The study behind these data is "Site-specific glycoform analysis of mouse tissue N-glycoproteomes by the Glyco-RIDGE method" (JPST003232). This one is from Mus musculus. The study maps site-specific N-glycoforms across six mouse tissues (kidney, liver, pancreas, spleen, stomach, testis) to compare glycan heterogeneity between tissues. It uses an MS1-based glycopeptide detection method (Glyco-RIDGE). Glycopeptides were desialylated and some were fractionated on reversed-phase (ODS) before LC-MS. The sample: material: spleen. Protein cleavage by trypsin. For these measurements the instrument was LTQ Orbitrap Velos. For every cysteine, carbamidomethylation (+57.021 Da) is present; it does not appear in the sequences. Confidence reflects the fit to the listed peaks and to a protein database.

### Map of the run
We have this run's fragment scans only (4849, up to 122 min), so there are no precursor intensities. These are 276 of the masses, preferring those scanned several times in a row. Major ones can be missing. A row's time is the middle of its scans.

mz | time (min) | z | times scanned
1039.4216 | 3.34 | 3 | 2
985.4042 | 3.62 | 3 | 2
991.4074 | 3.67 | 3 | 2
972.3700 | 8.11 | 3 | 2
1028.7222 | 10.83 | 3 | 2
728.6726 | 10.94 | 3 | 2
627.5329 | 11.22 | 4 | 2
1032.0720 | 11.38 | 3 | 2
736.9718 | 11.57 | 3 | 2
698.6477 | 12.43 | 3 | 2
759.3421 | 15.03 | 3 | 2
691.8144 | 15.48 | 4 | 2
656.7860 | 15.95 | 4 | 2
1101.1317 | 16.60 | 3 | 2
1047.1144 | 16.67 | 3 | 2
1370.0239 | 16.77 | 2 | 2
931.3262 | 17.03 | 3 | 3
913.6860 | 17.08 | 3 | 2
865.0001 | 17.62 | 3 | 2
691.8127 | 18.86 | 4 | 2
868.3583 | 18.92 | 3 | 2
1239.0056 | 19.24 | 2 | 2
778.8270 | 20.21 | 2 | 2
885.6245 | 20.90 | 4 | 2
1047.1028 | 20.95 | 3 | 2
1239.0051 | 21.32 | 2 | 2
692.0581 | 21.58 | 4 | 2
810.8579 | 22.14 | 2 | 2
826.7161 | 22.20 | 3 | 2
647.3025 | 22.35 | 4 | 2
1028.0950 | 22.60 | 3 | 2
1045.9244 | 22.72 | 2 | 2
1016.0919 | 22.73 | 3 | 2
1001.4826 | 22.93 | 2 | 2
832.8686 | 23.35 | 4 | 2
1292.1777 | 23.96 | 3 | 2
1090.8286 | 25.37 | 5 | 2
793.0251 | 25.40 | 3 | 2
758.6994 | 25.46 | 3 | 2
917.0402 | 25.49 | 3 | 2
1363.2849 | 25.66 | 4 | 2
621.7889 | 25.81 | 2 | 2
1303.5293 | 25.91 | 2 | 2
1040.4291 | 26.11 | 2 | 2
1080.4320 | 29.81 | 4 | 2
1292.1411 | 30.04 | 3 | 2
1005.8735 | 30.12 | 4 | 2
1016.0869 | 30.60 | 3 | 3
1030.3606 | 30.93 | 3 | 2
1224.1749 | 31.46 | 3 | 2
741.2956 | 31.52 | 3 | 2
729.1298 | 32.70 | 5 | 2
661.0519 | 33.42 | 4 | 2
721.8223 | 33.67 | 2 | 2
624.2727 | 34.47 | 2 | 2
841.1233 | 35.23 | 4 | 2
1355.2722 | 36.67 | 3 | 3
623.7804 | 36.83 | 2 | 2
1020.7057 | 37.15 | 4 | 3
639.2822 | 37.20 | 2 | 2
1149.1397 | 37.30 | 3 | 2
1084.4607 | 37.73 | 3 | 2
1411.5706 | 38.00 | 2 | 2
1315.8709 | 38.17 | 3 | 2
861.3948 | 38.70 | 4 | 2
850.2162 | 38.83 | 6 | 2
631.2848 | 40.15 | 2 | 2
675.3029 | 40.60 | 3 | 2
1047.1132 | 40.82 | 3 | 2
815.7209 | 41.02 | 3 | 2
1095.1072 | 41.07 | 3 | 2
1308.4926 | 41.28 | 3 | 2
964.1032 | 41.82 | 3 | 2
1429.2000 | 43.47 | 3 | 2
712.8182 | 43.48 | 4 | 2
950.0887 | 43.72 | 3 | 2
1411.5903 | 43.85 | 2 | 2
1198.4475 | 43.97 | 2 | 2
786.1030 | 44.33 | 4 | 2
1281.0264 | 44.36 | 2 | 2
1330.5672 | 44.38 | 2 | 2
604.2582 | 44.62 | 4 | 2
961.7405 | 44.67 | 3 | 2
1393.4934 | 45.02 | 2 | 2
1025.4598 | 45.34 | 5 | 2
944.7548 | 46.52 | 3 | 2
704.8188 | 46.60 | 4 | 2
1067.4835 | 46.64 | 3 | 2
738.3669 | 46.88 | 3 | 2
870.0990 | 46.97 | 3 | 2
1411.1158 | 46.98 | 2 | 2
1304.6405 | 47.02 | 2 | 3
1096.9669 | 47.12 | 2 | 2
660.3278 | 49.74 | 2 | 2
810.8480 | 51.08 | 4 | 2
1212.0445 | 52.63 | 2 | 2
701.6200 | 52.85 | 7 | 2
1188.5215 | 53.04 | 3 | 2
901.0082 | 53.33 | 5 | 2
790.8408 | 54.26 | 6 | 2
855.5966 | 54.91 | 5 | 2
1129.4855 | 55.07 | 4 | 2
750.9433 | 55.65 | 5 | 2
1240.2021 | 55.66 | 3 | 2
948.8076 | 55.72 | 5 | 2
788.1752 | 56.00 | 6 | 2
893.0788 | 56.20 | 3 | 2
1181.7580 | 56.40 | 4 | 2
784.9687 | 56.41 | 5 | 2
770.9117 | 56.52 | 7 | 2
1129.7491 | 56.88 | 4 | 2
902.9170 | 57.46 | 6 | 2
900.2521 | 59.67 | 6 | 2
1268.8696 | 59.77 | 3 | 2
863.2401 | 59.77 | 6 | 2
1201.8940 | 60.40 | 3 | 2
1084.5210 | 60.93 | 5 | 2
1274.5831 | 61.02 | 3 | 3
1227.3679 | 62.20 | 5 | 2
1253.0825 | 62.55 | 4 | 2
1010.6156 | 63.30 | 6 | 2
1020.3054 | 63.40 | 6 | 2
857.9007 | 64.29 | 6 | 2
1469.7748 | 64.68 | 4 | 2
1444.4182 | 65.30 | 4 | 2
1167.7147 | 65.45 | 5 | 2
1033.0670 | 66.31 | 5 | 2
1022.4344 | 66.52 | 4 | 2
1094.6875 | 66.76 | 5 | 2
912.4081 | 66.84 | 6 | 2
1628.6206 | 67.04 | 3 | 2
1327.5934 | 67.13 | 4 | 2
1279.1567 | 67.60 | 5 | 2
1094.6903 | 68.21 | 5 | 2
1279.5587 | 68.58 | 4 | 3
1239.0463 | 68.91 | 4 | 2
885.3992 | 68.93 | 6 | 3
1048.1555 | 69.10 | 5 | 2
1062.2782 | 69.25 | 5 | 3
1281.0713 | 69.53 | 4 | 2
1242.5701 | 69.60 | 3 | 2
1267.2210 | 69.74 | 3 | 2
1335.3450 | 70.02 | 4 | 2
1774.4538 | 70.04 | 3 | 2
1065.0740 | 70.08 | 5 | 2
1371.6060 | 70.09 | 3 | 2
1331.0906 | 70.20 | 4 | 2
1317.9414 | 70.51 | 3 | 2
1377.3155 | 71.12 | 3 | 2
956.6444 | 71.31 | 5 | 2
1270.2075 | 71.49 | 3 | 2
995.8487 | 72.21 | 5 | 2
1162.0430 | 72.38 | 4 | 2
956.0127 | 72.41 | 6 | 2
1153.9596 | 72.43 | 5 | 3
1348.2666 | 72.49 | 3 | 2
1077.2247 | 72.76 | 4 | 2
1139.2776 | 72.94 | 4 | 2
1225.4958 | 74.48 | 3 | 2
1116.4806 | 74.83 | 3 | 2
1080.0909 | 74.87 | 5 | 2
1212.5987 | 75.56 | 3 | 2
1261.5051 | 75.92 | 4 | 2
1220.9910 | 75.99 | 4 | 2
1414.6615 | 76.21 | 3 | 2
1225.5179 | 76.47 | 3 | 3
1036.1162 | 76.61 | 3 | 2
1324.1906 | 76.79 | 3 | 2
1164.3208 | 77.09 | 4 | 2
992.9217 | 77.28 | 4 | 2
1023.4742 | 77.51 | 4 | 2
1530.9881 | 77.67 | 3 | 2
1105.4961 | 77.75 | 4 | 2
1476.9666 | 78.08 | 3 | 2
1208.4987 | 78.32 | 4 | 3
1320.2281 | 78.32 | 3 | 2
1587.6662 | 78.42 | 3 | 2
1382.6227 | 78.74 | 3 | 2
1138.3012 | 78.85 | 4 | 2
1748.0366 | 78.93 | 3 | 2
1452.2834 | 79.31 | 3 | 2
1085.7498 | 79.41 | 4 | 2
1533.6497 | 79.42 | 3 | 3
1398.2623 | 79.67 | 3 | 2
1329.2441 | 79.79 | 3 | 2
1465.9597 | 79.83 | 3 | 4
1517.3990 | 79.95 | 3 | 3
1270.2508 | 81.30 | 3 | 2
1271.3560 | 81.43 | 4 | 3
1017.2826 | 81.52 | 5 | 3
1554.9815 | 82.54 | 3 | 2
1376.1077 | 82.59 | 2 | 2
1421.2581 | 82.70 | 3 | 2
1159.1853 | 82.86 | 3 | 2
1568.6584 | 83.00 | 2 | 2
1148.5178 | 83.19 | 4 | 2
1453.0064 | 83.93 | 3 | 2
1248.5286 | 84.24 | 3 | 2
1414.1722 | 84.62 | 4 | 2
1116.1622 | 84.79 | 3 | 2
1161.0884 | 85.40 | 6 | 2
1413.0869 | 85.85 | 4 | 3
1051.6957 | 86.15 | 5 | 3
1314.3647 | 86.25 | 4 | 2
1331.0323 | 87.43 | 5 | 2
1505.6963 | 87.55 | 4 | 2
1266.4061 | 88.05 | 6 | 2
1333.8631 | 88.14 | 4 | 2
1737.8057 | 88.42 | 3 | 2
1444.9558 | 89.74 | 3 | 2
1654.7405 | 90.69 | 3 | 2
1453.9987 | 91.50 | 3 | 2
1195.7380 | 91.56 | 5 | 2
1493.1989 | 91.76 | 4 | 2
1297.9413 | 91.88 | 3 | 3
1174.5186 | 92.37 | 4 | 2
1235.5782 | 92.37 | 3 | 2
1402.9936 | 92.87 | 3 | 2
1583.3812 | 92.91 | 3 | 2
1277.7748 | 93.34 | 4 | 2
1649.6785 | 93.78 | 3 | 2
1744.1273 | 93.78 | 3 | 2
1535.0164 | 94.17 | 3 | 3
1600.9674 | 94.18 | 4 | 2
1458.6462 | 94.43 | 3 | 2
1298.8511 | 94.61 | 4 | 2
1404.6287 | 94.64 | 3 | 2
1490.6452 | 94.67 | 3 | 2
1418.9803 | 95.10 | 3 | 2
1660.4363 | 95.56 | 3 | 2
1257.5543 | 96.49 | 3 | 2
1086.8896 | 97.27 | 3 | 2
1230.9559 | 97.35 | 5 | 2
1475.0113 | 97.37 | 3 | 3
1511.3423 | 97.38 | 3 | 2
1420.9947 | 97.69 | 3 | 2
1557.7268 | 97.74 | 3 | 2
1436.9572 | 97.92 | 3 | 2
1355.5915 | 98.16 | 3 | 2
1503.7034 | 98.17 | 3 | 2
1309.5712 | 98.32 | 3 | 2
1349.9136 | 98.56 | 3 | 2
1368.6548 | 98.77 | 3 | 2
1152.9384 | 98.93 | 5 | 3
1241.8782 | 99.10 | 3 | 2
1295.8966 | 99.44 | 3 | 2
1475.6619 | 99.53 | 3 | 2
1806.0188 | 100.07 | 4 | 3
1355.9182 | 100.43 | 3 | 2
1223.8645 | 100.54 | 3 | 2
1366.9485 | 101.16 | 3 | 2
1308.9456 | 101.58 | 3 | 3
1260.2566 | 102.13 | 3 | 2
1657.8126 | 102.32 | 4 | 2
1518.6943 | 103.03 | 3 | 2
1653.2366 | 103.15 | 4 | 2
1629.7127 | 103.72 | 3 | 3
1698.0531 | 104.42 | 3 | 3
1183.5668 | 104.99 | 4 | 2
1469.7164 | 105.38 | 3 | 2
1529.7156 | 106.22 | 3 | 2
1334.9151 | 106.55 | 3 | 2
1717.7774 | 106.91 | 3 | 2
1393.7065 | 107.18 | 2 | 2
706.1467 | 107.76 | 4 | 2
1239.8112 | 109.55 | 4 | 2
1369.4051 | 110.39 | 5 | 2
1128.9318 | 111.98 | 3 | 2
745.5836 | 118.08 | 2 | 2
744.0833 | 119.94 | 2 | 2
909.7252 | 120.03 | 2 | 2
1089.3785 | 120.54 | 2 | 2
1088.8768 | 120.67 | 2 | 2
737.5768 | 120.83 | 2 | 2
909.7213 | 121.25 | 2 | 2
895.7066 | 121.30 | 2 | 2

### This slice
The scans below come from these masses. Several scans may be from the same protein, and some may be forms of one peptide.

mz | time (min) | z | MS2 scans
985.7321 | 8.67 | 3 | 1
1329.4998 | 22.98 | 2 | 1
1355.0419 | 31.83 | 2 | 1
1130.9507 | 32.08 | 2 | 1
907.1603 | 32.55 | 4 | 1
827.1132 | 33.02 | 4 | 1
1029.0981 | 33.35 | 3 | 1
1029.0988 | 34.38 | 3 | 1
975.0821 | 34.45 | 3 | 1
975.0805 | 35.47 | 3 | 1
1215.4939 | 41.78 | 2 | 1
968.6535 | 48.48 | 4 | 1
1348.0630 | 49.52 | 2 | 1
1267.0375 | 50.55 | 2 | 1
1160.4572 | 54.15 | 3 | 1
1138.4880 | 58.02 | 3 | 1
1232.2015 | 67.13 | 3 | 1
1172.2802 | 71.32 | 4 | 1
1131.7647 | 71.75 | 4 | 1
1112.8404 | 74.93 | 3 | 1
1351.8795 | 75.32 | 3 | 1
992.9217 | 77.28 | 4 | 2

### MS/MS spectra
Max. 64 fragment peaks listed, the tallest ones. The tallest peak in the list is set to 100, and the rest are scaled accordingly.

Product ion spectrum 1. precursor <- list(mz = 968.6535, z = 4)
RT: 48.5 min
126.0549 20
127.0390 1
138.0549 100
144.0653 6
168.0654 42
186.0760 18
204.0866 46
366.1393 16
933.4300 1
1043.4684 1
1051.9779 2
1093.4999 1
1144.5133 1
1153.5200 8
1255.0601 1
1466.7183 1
Peaks accounted for: no ion series assigned
Possible peptides: none found

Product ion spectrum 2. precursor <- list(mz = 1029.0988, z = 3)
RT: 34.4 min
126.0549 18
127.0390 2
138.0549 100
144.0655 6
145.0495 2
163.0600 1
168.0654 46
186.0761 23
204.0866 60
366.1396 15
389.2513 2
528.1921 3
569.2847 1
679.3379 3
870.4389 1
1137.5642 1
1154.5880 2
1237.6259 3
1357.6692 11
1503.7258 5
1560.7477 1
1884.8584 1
Peaks accounted for: y3 +ITR at 389.2513; y8 at 870.4389; HexNAc fragment oxonium at 138.0549; HexNAc fragment oxonium at 144.0655; HexNAc-2H2O oxonium at 168.0654; HexNAc-H2O oxonium at 186.0761; HexNAc oxonium at 204.0866; HexHexNAc oxonium at 366.1396; Hex2HexNAc oxonium at 528.1921; Y1^2 at 679.3379; Y0 at 1154.5880; Y1 at 1357.6692; Y1+Fuc at 1503.7258; Y2 at 1560.7477; Y4 at 1884.8584
Possible peptides:
- GN(HexNAc4Hex6Fuc1)ISAAHDITR [90%]
From: Integrin alpha-L (Itgal, P24063)

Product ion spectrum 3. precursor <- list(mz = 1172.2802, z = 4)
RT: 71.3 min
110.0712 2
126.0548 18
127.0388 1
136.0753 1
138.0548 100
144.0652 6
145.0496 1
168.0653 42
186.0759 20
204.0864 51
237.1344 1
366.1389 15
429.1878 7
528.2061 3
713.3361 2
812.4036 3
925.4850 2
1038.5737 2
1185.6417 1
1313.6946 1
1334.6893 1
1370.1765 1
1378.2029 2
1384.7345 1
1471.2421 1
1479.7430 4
Peaks accounted for: b3 +YQH at 429.1878; b6 +VGQ at 713.3361; b7 +V at 812.4036; b8 +L at 925.4850; b9 +L at 1038.5737; b10 +F at 1185.6417; b11 +Q at 1313.6946; b12 +A at 1384.7345; HexNAc fragment oxonium at 138.0548; HexNAc fragment oxonium at 144.0652; HexNAc-2H2O oxonium at 168.0653; HexNAc-H2O oxonium at 186.0759; HexNAc oxonium at 204.0864; HexHexNAc oxonium at 366.1389; Y0^2 at 1378.2029; Y1^2 at 1479.7430; int. HV at 237.1344; H immonium at 110.0712; Y immonium at 136.0753
Possible peptides:
- YQHVGQVLLFQAPEAGGRWNQTQK with an N-glycan of about 1931 Da, composition not settled [90%]
From: Integrin alpha-L (Itgal, P24063)

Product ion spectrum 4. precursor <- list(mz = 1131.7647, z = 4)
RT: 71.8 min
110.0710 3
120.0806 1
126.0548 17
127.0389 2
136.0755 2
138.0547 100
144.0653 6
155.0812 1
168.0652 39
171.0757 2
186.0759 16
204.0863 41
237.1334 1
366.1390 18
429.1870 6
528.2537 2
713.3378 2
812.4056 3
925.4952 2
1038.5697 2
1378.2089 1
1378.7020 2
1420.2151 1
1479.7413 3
Peaks accounted for: b3 +YQH at 429.1870; b4 +V at 528.2537; b6 +GQ at 713.3378; b7 +V at 812.4056; b8 +L at 925.4952; b9 +L at 1038.5697; HexNAc fragment oxonium at 138.0547; HexNAc fragment oxonium at 144.0653; HexNAc-2H2O oxonium at 168.0652; HexNAc-H2O oxonium at 186.0759; HexNAc oxonium at 204.0863; HexHexNAc oxonium at 366.1390; Y0^2 at 1378.2089; Y1^2 at 1479.7413; int. HV at 237.1334; H immonium at 110.0710; F immonium at 120.0806; Y immonium at 136.0755; Y0^2 isotope at 1378.7020
Possible peptides:
- YQHVGQVLLFQAPEAGGRWNQTQK plus an N-glycan near 1769 Da; its composition is open [90%]
From: Integrin alpha-L (Itgal, P24063)

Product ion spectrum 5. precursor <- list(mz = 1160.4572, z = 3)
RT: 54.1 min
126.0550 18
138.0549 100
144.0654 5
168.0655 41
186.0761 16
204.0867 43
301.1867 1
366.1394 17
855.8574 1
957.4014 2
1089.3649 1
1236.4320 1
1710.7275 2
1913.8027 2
Peaks accounted for: no ion series assigned
Possible peptides: no reliable match

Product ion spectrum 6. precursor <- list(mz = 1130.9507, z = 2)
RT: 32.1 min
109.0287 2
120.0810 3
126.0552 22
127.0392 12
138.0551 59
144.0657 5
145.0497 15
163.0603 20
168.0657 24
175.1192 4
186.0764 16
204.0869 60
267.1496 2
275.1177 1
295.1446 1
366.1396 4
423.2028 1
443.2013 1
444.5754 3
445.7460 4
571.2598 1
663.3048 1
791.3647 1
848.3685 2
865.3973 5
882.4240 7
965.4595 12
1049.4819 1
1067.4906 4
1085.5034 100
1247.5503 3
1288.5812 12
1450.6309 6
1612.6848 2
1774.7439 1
Peaks accounted for: y1 +R at 175.1192; b2 +FF at 295.1446; b3 +Q at 423.2028; y4-17 at 443.2013; y5-17 at 571.2598; a2 at 267.1496; HexNAc fragment oxonium at 138.0551; HexNAc fragment oxonium at 144.0657; HexNAc-2H2O oxonium at 168.0657; HexNAc-H2O oxonium at 186.0764; HexNAc oxonium at 204.0869; HexHexNAc oxonium at 366.1396; Y0 at 882.4240; Y1 at 1085.5034; Y2 at 1288.5812; Y3 at 1450.6309; Y4 at 1612.6848; Y5 at 1774.7439; F immonium at 120.0810
Possible peptides:
- FFQNGN(HexNAc2Hex6)R [90%]
From: Protein disulfide-isomerase A2 (Pdia2, D3Z6P0)

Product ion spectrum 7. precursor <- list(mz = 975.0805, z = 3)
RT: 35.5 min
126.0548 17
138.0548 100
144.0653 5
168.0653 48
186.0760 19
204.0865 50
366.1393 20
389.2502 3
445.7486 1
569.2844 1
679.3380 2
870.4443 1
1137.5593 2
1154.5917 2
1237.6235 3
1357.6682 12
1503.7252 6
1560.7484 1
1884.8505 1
Peaks accounted for: y3 +ITR at 389.2502; y8 at 870.4443; HexNAc fragment oxonium at 138.0548; HexNAc fragment oxonium at 144.0653; HexNAc-2H2O oxonium at 168.0653; HexNAc-H2O oxonium at 186.0760; HexNAc oxonium at 204.0865; HexHexNAc oxonium at 366.1393; Y1^2 at 679.3380; Y0 at 1154.5917; Y1 at 1357.6682; Y1+Fuc at 1503.7252; Y2 at 1560.7484; Y4 at 1884.8505
Possible peptides:
- GN(HexNAc4Hex5Fuc1)ISAAHDITR [90%]
From: Integrin alpha-L (Itgal, P24063)

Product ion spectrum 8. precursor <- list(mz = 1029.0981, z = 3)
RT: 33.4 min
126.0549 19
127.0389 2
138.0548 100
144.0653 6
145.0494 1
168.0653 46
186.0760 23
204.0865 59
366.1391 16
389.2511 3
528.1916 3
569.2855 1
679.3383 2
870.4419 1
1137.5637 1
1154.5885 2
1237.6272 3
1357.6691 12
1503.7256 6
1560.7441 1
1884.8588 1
Peaks accounted for: y3 +ITR at 389.2511; y8 at 870.4419; HexNAc fragment oxonium at 138.0548; HexNAc fragment oxonium at 144.0653; HexNAc-2H2O oxonium at 168.0653; HexNAc-H2O oxonium at 186.0760; HexNAc oxonium at 204.0865; HexHexNAc oxonium at 366.1391; Hex2HexNAc oxonium at 528.1916; Y1^2 at 679.3383; Y0 at 1154.5885; Y1 at 1357.6691; Y1+Fuc at 1503.7256; Y2 at 1560.7441; Y4 at 1884.8588
Possible peptides:
- GN(HexNAc4Hex6Fuc1)ISAAHDITR [90%]
From: Integrin alpha-L (Itgal, P24063)

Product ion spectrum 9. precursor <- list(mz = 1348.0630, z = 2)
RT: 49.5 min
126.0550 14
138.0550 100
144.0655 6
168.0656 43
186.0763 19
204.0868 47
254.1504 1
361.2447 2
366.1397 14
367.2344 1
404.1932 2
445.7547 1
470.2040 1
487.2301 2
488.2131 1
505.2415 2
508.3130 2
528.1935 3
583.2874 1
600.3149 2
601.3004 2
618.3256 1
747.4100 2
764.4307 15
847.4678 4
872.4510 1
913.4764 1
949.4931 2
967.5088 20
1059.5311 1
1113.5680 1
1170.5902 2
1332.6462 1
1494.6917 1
Peaks accounted for: y3 +TLK at 361.2447; y4 +F at 508.3130; b4 at 404.1932; b5 +T at 505.2415; b6 +L at 618.3256; b5-18 at 487.2301; b5-17 at 488.2131; b6-18 at 600.3149; b6-17 at 601.3004; HexNAc fragment oxonium at 138.0550; HexNAc fragment oxonium at 144.0655; HexNAc-2H2O oxonium at 168.0656; HexNAc-H2O oxonium at 186.0763; HexNAc oxonium at 204.0868; HexHexNAc oxonium at 366.1397; Hex2HexNAc oxonium at 528.1935; Y0 at 764.4307; Y1 at 967.5088; Y1+Fuc at 1113.5680; Y2 at 1170.5902; Y3 at 1332.6462; Y4 at 1494.6917
Possible peptides:
- AAN(HexNAc4Hex6Fuc1)FTLK [90%]
From: Endothelial protein C receptor (Procr, Q64695) (or a close relative)

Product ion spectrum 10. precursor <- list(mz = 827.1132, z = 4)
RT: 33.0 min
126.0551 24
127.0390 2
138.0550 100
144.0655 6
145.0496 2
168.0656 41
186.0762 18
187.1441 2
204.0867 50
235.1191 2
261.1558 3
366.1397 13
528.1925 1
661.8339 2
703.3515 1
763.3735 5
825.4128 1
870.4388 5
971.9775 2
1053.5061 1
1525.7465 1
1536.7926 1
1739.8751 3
Peaks accounted for: no ion series assigned
Possible peptides: unidentified

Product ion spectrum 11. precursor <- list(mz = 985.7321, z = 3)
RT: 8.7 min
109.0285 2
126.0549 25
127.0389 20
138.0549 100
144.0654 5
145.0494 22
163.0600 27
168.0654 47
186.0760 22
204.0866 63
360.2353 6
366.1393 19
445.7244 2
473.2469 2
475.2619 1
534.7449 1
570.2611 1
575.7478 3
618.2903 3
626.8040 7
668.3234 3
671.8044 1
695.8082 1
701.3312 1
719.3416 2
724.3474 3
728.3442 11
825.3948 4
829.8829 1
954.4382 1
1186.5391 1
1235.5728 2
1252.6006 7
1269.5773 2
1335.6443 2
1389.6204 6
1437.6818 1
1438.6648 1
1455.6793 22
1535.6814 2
Peaks accounted for: y5 at 473.2469; y8 +GGH at 724.3474; y9 +T at 825.3948; y10 +E at 954.4382; y11^2 +N at 534.7449; y12^2 +A at 570.2611; HexNAc fragment oxonium at 138.0549; HexNAc fragment oxonium at 144.0654; HexNAc-2H2O oxonium at 168.0654; HexNAc-H2O oxonium at 186.0760; HexNAc oxonium at 204.0866; HexHexNAc oxonium at 366.1393; Y0^2 at 626.8040; Y1^2 at 728.3442; Y2^2 at 829.8829; Y0 at 1252.6006; Y1 at 1455.6793
Possible peptides:
- IAN(HexNAc2Hex8)ETGGHGSGPR [90%]
From: Beta-glucuronidase (Gusb, P12265)

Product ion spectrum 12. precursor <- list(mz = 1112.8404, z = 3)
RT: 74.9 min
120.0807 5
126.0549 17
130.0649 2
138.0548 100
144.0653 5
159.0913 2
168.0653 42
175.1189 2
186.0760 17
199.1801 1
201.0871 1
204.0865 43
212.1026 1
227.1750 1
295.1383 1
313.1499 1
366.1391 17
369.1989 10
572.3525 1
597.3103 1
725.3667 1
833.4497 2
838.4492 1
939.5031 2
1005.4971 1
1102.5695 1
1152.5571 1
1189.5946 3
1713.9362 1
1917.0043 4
Peaks accounted for: y1 +R at 175.1189; y3 +GH at 369.1989; y5 +LD at 597.3103; y6 +Q at 725.3667; y7 +L at 838.4492; y8 +T at 939.5031; y9 +Y at 1102.5695; y10 +S at 1189.5946; b2 +LL at 227.1750; a2 at 199.1801; HexNAc fragment oxonium at 138.0548; HexNAc fragment oxonium at 144.0653; HexNAc-2H2O oxonium at 168.0653; HexNAc-H2O oxonium at 186.0760; HexNAc oxonium at 204.0865; HexHexNAc oxonium at 366.1391; Y0 at 1713.9362; Y1 at 1917.0043
Possible peptides:
- LLAN(HexNAc4Hex5)LSYTLQLDGHR [90%]
From: Integrin alpha-L (Itgal, P24063)

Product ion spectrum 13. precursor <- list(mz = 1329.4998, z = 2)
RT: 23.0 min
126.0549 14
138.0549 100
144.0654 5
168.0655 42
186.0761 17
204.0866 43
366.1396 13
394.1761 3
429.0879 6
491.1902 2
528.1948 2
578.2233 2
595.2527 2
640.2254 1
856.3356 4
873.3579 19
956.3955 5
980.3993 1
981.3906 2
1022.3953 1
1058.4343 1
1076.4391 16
Peaks accounted for: y3 +CSK at 394.1761; y5 +SN at 595.2527; b5 at 640.2254; y4-17 at 491.1902; y5-17 at 578.2233; HexNAc fragment oxonium at 138.0549; HexNAc fragment oxonium at 144.0654; HexNAc-2H2O oxonium at 168.0655; HexNAc-H2O oxonium at 186.0761; HexNAc oxonium at 204.0866; HexHexNAc oxonium at 366.1396; Hex2HexNAc oxonium at 528.1948; Y0 at 873.3579; Y1 at 1076.4391
Possible peptides:
- MFSN(HexNAc4Hex6)CSK [90%]
From: Disintegrin and metalloproteinase domain-containing protein 17 (Adam17, Q9Z0F8)

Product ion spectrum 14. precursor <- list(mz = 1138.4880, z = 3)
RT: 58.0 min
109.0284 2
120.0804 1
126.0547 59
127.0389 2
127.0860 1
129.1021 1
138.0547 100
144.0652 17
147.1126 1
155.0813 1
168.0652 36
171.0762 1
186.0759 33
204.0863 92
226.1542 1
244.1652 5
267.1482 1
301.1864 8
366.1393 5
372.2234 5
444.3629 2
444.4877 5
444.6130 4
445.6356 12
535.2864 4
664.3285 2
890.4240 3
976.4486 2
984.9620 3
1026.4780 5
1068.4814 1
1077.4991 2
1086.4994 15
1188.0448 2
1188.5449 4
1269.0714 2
Peaks accounted for: y1 +K at 147.1126; y2 +P at 244.1652; y3 +G at 301.1864; y4 +A at 372.2234; y5 +Y at 535.2864; y6 +E at 664.3285; y8 +PE at 890.4240; y1-18 at 129.1021; y2-18 at 226.1542; a2 at 267.1482; HexNAc fragment oxonium at 138.0547; HexNAc fragment oxonium at 144.0652; HexNAc-2H2O oxonium at 168.0652; HexNAc-H2O oxonium at 186.0759; HexNAc oxonium at 204.0863; HexHexNAc oxonium at 366.1393; Y0^2 at 984.9620; Y1^2 at 1086.4994; Y2^2 at 1188.0448; Y3^2 at 1269.0714; int. GP-28 at 127.0860; int. GP at 155.0813; F immonium at 120.0804; Y2^2 isotope at 1188.5449
Possible peptides:
- FFQNGNRTNPEEYAGPK with an N-glycan of about 1445 Da, composition not settled [90%]
From: Protein disulfide-isomerase A2 (Pdia2, D3Z6P0)

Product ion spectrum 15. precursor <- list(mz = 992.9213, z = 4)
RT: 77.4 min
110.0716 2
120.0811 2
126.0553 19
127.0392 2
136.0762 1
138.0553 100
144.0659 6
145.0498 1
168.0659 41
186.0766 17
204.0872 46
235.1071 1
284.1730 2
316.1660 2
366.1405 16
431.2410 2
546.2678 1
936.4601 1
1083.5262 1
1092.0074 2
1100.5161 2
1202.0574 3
Peaks accounted for: y2 +HK at 284.1730; y3 +F at 431.2410; y4 +D at 546.2678; y8 at 936.4601; y9 +F at 1083.5262; b2 +FS at 235.1071; b3-18 at 316.1660; HexNAc fragment oxonium at 138.0553; HexNAc fragment oxonium at 144.0659; HexNAc-2H2O oxonium at 168.0659; HexNAc-H2O oxonium at 186.0766; HexNAc oxonium at 204.0872; HexHexNAc oxonium at 366.1405; Y0^2 at 1100.5161; Y1^2 at 1202.0574; H immonium at 110.0716; F immonium at 120.0811; Y immonium at 136.0762
Possible peptides:
- FSVYAGPNGSHFGFSVDFHK, glycosylated (about 1769 Da of glycan, composition uncertain) [90%]
From: Integrin alpha-IIb (Itga2b, Q9QUM0)

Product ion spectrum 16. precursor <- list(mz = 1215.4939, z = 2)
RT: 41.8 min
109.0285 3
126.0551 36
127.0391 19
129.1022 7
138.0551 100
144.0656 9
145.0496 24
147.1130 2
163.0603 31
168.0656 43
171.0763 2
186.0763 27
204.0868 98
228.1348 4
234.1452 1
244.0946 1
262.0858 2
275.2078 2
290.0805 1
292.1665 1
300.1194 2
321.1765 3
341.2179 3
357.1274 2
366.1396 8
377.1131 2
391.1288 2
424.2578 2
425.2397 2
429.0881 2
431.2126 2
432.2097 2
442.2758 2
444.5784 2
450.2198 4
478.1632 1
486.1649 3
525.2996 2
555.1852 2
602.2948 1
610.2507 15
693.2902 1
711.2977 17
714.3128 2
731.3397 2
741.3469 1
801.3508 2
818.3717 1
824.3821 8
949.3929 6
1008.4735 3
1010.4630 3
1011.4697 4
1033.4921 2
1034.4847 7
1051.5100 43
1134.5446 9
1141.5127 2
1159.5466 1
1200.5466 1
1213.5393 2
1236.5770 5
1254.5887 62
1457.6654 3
Peaks accounted for: y1 +K at 147.1130; y2 +S at 234.1452; y3 +S at 321.1765; y4 +E at 450.2198; y5 +C at 610.2507; y6 +T at 711.2977; y7 +I at 824.3821; b2 +LN at 228.1348; b3 +I at 341.2179; b5 +TC at 602.2948; b6 +E at 731.3397; b7 +S at 818.3717; y1-18 at 129.1022; y4-18 at 432.2097; y6-18 at 693.2902; b4-18 at 424.2578; b4-17 at 425.2397; b6-17 at 714.3128; b7-17 at 801.3508; HexNAc fragment oxonium at 138.0551; HexNAc fragment oxonium at 144.0656; HexNAc-2H2O oxonium at 168.0656; HexNAc-H2O oxonium at 186.0763; HexNAc oxonium at 204.0868; HexHexNAc oxonium at 366.1396; Y0 at 1051.5100; Y1 at 1254.5887; Y2 at 1457.6654; int. TC at 262.0858; int. CE at 290.0805; int. CES at 377.1131; int. TCE at 391.1288; int. TCES at 478.1632
Possible peptides:
- LN(HexNAc2Hex6)ITCESSK [90%]
From: Anoctamin-6 (Ano6, Q6P9J9)

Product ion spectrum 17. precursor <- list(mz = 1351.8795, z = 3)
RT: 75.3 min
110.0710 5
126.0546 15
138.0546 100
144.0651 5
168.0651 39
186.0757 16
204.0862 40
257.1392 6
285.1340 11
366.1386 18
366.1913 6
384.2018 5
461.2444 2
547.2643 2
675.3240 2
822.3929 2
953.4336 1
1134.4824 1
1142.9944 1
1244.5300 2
Peaks accounted for: y4 at 461.2444; b2 +HF at 285.1340; b3 +V at 384.2018; b4 +Y at 547.2643; b5 +Q at 675.3240; b6 +F at 822.3929; b7 +M at 953.4336; b3-18 at 366.1913; a2 at 257.1392; HexNAc fragment oxonium at 138.0546; HexNAc fragment oxonium at 144.0651; HexNAc-2H2O oxonium at 168.0651; HexNAc-H2O oxonium at 186.0757; HexNAc oxonium at 204.0862; HexHexNAc oxonium at 366.1386; Y0^2 at 1142.9944; Y1^2 at 1244.5300; H immonium at 110.0710
Possible peptides:
- HFVYQFMGECYFTNGTQR carrying about 1769 Da of N-glycan of unsettled composition [90%]
From: H-2 class II histocompatibility antigen, A beta chain (H2-Ab1, P14483)

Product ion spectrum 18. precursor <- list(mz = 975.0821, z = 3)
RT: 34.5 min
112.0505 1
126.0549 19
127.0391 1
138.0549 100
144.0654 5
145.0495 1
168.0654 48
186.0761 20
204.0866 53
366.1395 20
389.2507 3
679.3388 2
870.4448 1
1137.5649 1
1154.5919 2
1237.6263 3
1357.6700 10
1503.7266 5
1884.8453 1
Peaks accounted for: y3 +ITR at 389.2507; y8 at 870.4448; HexNAc fragment oxonium at 138.0549; HexNAc fragment oxonium at 144.0654; HexNAc-2H2O oxonium at 168.0654; HexNAc-H2O oxonium at 186.0761; HexNAc oxonium at 204.0866; HexHexNAc oxonium at 366.1395; Y1^2 at 679.3388; Y0 at 1154.5919; Y1 at 1357.6700; Y1+Fuc at 1503.7266; Y4 at 1884.8453
Possible peptides:
- GN(HexNAc4Hex5Fuc1)ISAAHDITR [90%]
From: Integrin alpha-L (Itgal, P24063)

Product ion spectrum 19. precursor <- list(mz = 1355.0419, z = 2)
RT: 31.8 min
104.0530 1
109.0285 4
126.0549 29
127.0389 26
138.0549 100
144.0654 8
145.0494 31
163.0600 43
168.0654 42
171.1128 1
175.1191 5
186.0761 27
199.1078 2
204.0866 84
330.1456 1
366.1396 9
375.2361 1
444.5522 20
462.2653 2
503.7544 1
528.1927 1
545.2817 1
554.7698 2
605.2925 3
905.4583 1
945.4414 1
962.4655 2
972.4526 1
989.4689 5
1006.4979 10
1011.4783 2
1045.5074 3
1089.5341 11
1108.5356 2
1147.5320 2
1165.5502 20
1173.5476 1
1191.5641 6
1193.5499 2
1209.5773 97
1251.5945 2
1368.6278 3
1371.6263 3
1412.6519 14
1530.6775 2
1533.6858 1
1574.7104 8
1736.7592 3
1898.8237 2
Peaks accounted for: y1 +R at 175.1191; y3 +SI at 375.2361; y4 +S at 462.2653; y8 at 905.4583; b2 +TP at 199.1078; b3 +M at 330.1456; a2 at 171.1128; HexNAc fragment oxonium at 138.0549; HexNAc fragment oxonium at 144.0654; HexNAc-2H2O oxonium at 168.0654; HexNAc-H2O oxonium at 186.0761; HexNAc oxonium at 204.0866; HexHexNAc oxonium at 366.1396; Y0^2 at 503.7544; Hex2HexNAc oxonium at 528.1927; Y1^2 at 605.2925; Y0 at 1006.4979; Y1 at 1209.5773; Y2 at 1412.6519; Y3 at 1574.7104; Y4 at 1736.7592; Y5 at 1898.8237; M immonium at 104.0530
Possible peptides:
- TPMTN(HexNAc2Hex8)SSIR [90%]
From: N-acetylglucosamine-6-sulfatase (Gns, Q8BFR4)

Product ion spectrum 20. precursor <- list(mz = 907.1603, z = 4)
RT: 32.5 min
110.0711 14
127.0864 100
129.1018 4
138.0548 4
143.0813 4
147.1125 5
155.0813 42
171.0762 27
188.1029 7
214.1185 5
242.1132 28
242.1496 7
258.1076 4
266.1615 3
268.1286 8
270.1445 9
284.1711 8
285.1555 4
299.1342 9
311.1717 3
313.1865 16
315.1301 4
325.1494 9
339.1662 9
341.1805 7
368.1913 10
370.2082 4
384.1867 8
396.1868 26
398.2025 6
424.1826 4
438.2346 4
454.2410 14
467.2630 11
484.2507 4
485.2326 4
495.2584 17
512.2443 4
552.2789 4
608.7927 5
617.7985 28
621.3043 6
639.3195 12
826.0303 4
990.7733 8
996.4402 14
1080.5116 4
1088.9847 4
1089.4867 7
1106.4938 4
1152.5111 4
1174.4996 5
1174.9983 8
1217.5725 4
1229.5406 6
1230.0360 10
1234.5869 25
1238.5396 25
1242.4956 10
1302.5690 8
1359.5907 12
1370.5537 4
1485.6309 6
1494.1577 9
Peaks accounted for: y1 +K at 147.1125; y2 +H at 284.1711; y4 +P(ox)G at 454.2410; y10 at 1080.5116; y12 +GP at 1234.5869; y12^2 at 617.7985; y22^2 at 1088.9847; y25^2 +P(ox)GE at 1238.5396; y25^3 at 826.0303; y27^2 +GA at 1302.5690; y28^2 +N at 1359.5907; b2 +GP at 155.0813; b3 +P(ox) at 268.1286; b4 +G at 325.1494; b5 +A at 396.1868; b6 +V at 495.2584; b7 +G at 552.2789; b33^2 at 1494.1577; b33^3 at 996.4402; y1-18 at 129.1018; y2-18 at 266.1615; y12-17 at 1217.5725; y12-18^2 at 608.7927; y25-18^2 at 1229.5406; y25-17^2 at 1230.0360; b8-18 at 621.3043; b33-17^2 at 1485.6309; a2 at 127.0864; a5 at 368.1913; a6 at 467.2630; int. P(ox)G-28 at 143.0813; int. P(ox)G at 171.0762; int. VN at 214.1185; int. QP(ox) at 242.1132; int. GSP(ox) at 258.1076; int. P(ox)GV at 270.1445; int. GAVG at 285.1555; int. GQP(ox) at 299.1342; int. GSP(ox)G at 315.1301; int. PP(ox)GA at 339.1662; int. P(ox)GAV at 341.1805; int. P(ox)GVN at 384.1867; int. P(ox)GAVG at 398.2025; int. PP(ox)GAV at 438.2346; int. P(ox)GAVGS at 485.2326; int. P(ox)GVNGA at 512.2443; H immonium at 110.0711; y22^2 isotope at 1089.4867
Possible peptides:
- GPP(ox)GAVGSP(ox)GVNGAP(ox)GEAGRDGNP(ox)GSDGPP(ox)GRDGQP(ox)GHK [35%]
- anything else [65%]
From: Collagen alpha-2(I) chain (Col1a2, Q01149), if the peptide is right

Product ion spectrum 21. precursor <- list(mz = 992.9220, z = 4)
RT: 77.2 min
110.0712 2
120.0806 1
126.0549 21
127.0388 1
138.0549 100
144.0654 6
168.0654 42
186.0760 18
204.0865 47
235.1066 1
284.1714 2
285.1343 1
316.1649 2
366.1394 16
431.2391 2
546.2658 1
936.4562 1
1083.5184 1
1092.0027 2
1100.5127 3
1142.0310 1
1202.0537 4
Peaks accounted for: y2 +HK at 284.1714; y3 +F at 431.2391; y4 +D at 546.2658; y8 at 936.4562; y9 +F at 1083.5184; b2 +FS at 235.1066; b3-18 at 316.1649; HexNAc fragment oxonium at 138.0549; HexNAc fragment oxonium at 144.0654; HexNAc-2H2O oxonium at 168.0654; HexNAc-H2O oxonium at 186.0760; HexNAc oxonium at 204.0865; HexHexNAc oxonium at 366.1394; Y0^2 at 1100.5127; Y1^2 at 1202.0537; int. HF at 285.1343; H immonium at 110.0712; F immonium at 120.0806
Possible peptides:
- FSVYAGPNGSHFGFSVDFHK plus an N-glycan near 1769 Da; its composition is open [90%]
From: Integrin alpha-IIb (Itga2b, Q9QUM0)

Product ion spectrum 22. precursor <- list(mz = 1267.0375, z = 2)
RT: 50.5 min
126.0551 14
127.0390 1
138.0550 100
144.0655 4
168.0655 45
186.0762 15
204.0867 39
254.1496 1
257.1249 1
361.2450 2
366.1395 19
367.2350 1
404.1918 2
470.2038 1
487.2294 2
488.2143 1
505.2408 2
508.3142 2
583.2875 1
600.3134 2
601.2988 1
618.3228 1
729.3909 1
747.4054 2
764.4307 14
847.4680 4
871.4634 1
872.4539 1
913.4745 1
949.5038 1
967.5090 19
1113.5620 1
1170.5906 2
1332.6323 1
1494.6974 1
Peaks accounted for: y3 +TLK at 361.2450; y4 +F at 508.3142; b3 +AAN at 257.1249; b4 +F at 404.1918; b5 +T at 505.2408; b6 +L at 618.3228; b5-18 at 487.2294; b5-17 at 488.2143; b6-18 at 600.3134; b6-17 at 601.2988; HexNAc fragment oxonium at 138.0550; HexNAc fragment oxonium at 144.0655; HexNAc-2H2O oxonium at 168.0655; HexNAc-H2O oxonium at 186.0762; HexNAc oxonium at 204.0867; HexHexNAc oxonium at 366.1395; Y0 at 764.4307; Y1 at 967.5090; Y1+Fuc at 1113.5620; Y2 at 1170.5906; Y3 at 1332.6323; Y4 at 1494.6974
Possible peptides:
- AAN(HexNAc4Hex5Fuc1)FTLK [90%]
From: Endothelial protein C receptor (Procr, Q64695) (or a close relative)

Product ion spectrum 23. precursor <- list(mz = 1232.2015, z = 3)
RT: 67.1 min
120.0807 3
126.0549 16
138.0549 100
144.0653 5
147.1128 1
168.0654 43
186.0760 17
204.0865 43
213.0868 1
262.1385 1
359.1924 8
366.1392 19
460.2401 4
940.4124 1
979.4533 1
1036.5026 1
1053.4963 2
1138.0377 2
Peaks accounted for: y1 +K at 147.1128; y2 +D at 262.1385; y3 +P at 359.1924; y4 +T at 460.2401; b9 at 940.4124; b10 +L at 1053.4963; HexNAc fragment oxonium at 138.0549; HexNAc fragment oxonium at 144.0653; HexNAc-2H2O oxonium at 168.0654; HexNAc-H2O oxonium at 186.0760; HexNAc oxonium at 204.0865; HexHexNAc oxonium at 366.1392; Y0^2 at 1036.5026; Y1^2 at 1138.0377; int. PD at 213.0868; F immonium at 120.0807
Possible peptides:
- GLFPDGSHELSGN(HexNAc4Hex5)TSITPDK [90%]
From: Integrin alpha-L (Itgal, P24063)

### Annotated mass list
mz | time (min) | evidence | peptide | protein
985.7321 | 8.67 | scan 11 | IAN(HexNAc2Hex8)ETGGHGSGPR | Gusb
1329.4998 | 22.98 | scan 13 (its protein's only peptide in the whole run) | MFSN(HexNAc4Hex6)CSK | Adam17 (rests on one peptide)
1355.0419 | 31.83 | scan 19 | TPMTN(HexNAc2Hex8)SSIR | Gns
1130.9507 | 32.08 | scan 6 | FFQNGN(HexNAc2Hex6)R | Pdia2
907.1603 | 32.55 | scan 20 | GPP(ox)GAVGSP(ox)GVNGAP(ox)GEAGRDGNP(ox)GSDGPP(ox)GRDGQP(ox)GHK (only a guess) | Col1a2, if the peptide is right
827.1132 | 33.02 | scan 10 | unassigned | -
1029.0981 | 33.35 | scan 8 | GN(HexNAc4Hex6Fuc1)ISAAHDITR | Itgal
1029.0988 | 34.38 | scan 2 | GN(HexNAc4Hex6Fuc1)ISAAHDITR | Itgal
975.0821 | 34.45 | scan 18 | GN(HexNAc4Hex5Fuc1)ISAAHDITR | Itgal
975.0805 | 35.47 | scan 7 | GN(HexNAc4Hex5Fuc1)ISAAHDITR | Itgal
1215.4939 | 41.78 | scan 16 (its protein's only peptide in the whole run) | LN(HexNAc2Hex6)ITCESSK | Ano6 (rests on one peptide)
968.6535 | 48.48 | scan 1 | unassigned | -
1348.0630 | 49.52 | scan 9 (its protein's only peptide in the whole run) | AAN(HexNAc4Hex6Fuc1)FTLK | Procr (or a close relative) (rests on one peptide)
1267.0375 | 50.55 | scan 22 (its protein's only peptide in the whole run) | AAN(HexNAc4Hex5Fuc1)FTLK | Procr (or a close relative) (rests on one peptide)
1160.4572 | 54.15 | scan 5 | unassigned | -
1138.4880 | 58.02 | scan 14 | FFQNGNRTNPEEYAGPK, glycosylated (about 1445 Da of glycan, composition uncertain) | Pdia2
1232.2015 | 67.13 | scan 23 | GLFPDGSHELSGN(HexNAc4Hex5)TSITPDK | Itgal
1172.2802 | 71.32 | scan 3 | YQHVGQVLLFQAPEAGGRWNQTQK carrying about 1931 Da of N-glycan of unsettled composition | Itgal
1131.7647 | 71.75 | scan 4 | YQHVGQVLLFQAPEAGGRWNQTQK carrying about 1769 Da of N-glycan of unsettled composition | Itgal
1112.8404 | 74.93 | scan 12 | LLAN(HexNAc4Hex5)LSYTLQLDGHR | Itgal
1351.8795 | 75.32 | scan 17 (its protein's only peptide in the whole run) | HFVYQFMGECYFTNGTQR carrying about 1769 Da of N-glycan of unsettled composition | H2-Ab1 (rests on one peptide)
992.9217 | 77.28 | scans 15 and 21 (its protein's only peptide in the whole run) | FSVYAGPNGSHFGFSVDFHK, glycosylated (about 1769 Da of glycan, composition uncertain) | Itga2b (rests on one peptide)

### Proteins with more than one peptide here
- Scans 2, 3, 4, 7, 8, 12, 18 and 23: 4 peptides of Integrin alpha-L (Itgal, P24063). These scans cover residues 269-279, 425-448, 665-679 and 684-703 of its 1162 residues.
- Scans 6 and 14: 2 peptides of Protein disulfide-isomerase A2 (Pdia2, D3Z6P0). These scans cover residues 125-141 of its 527 residues.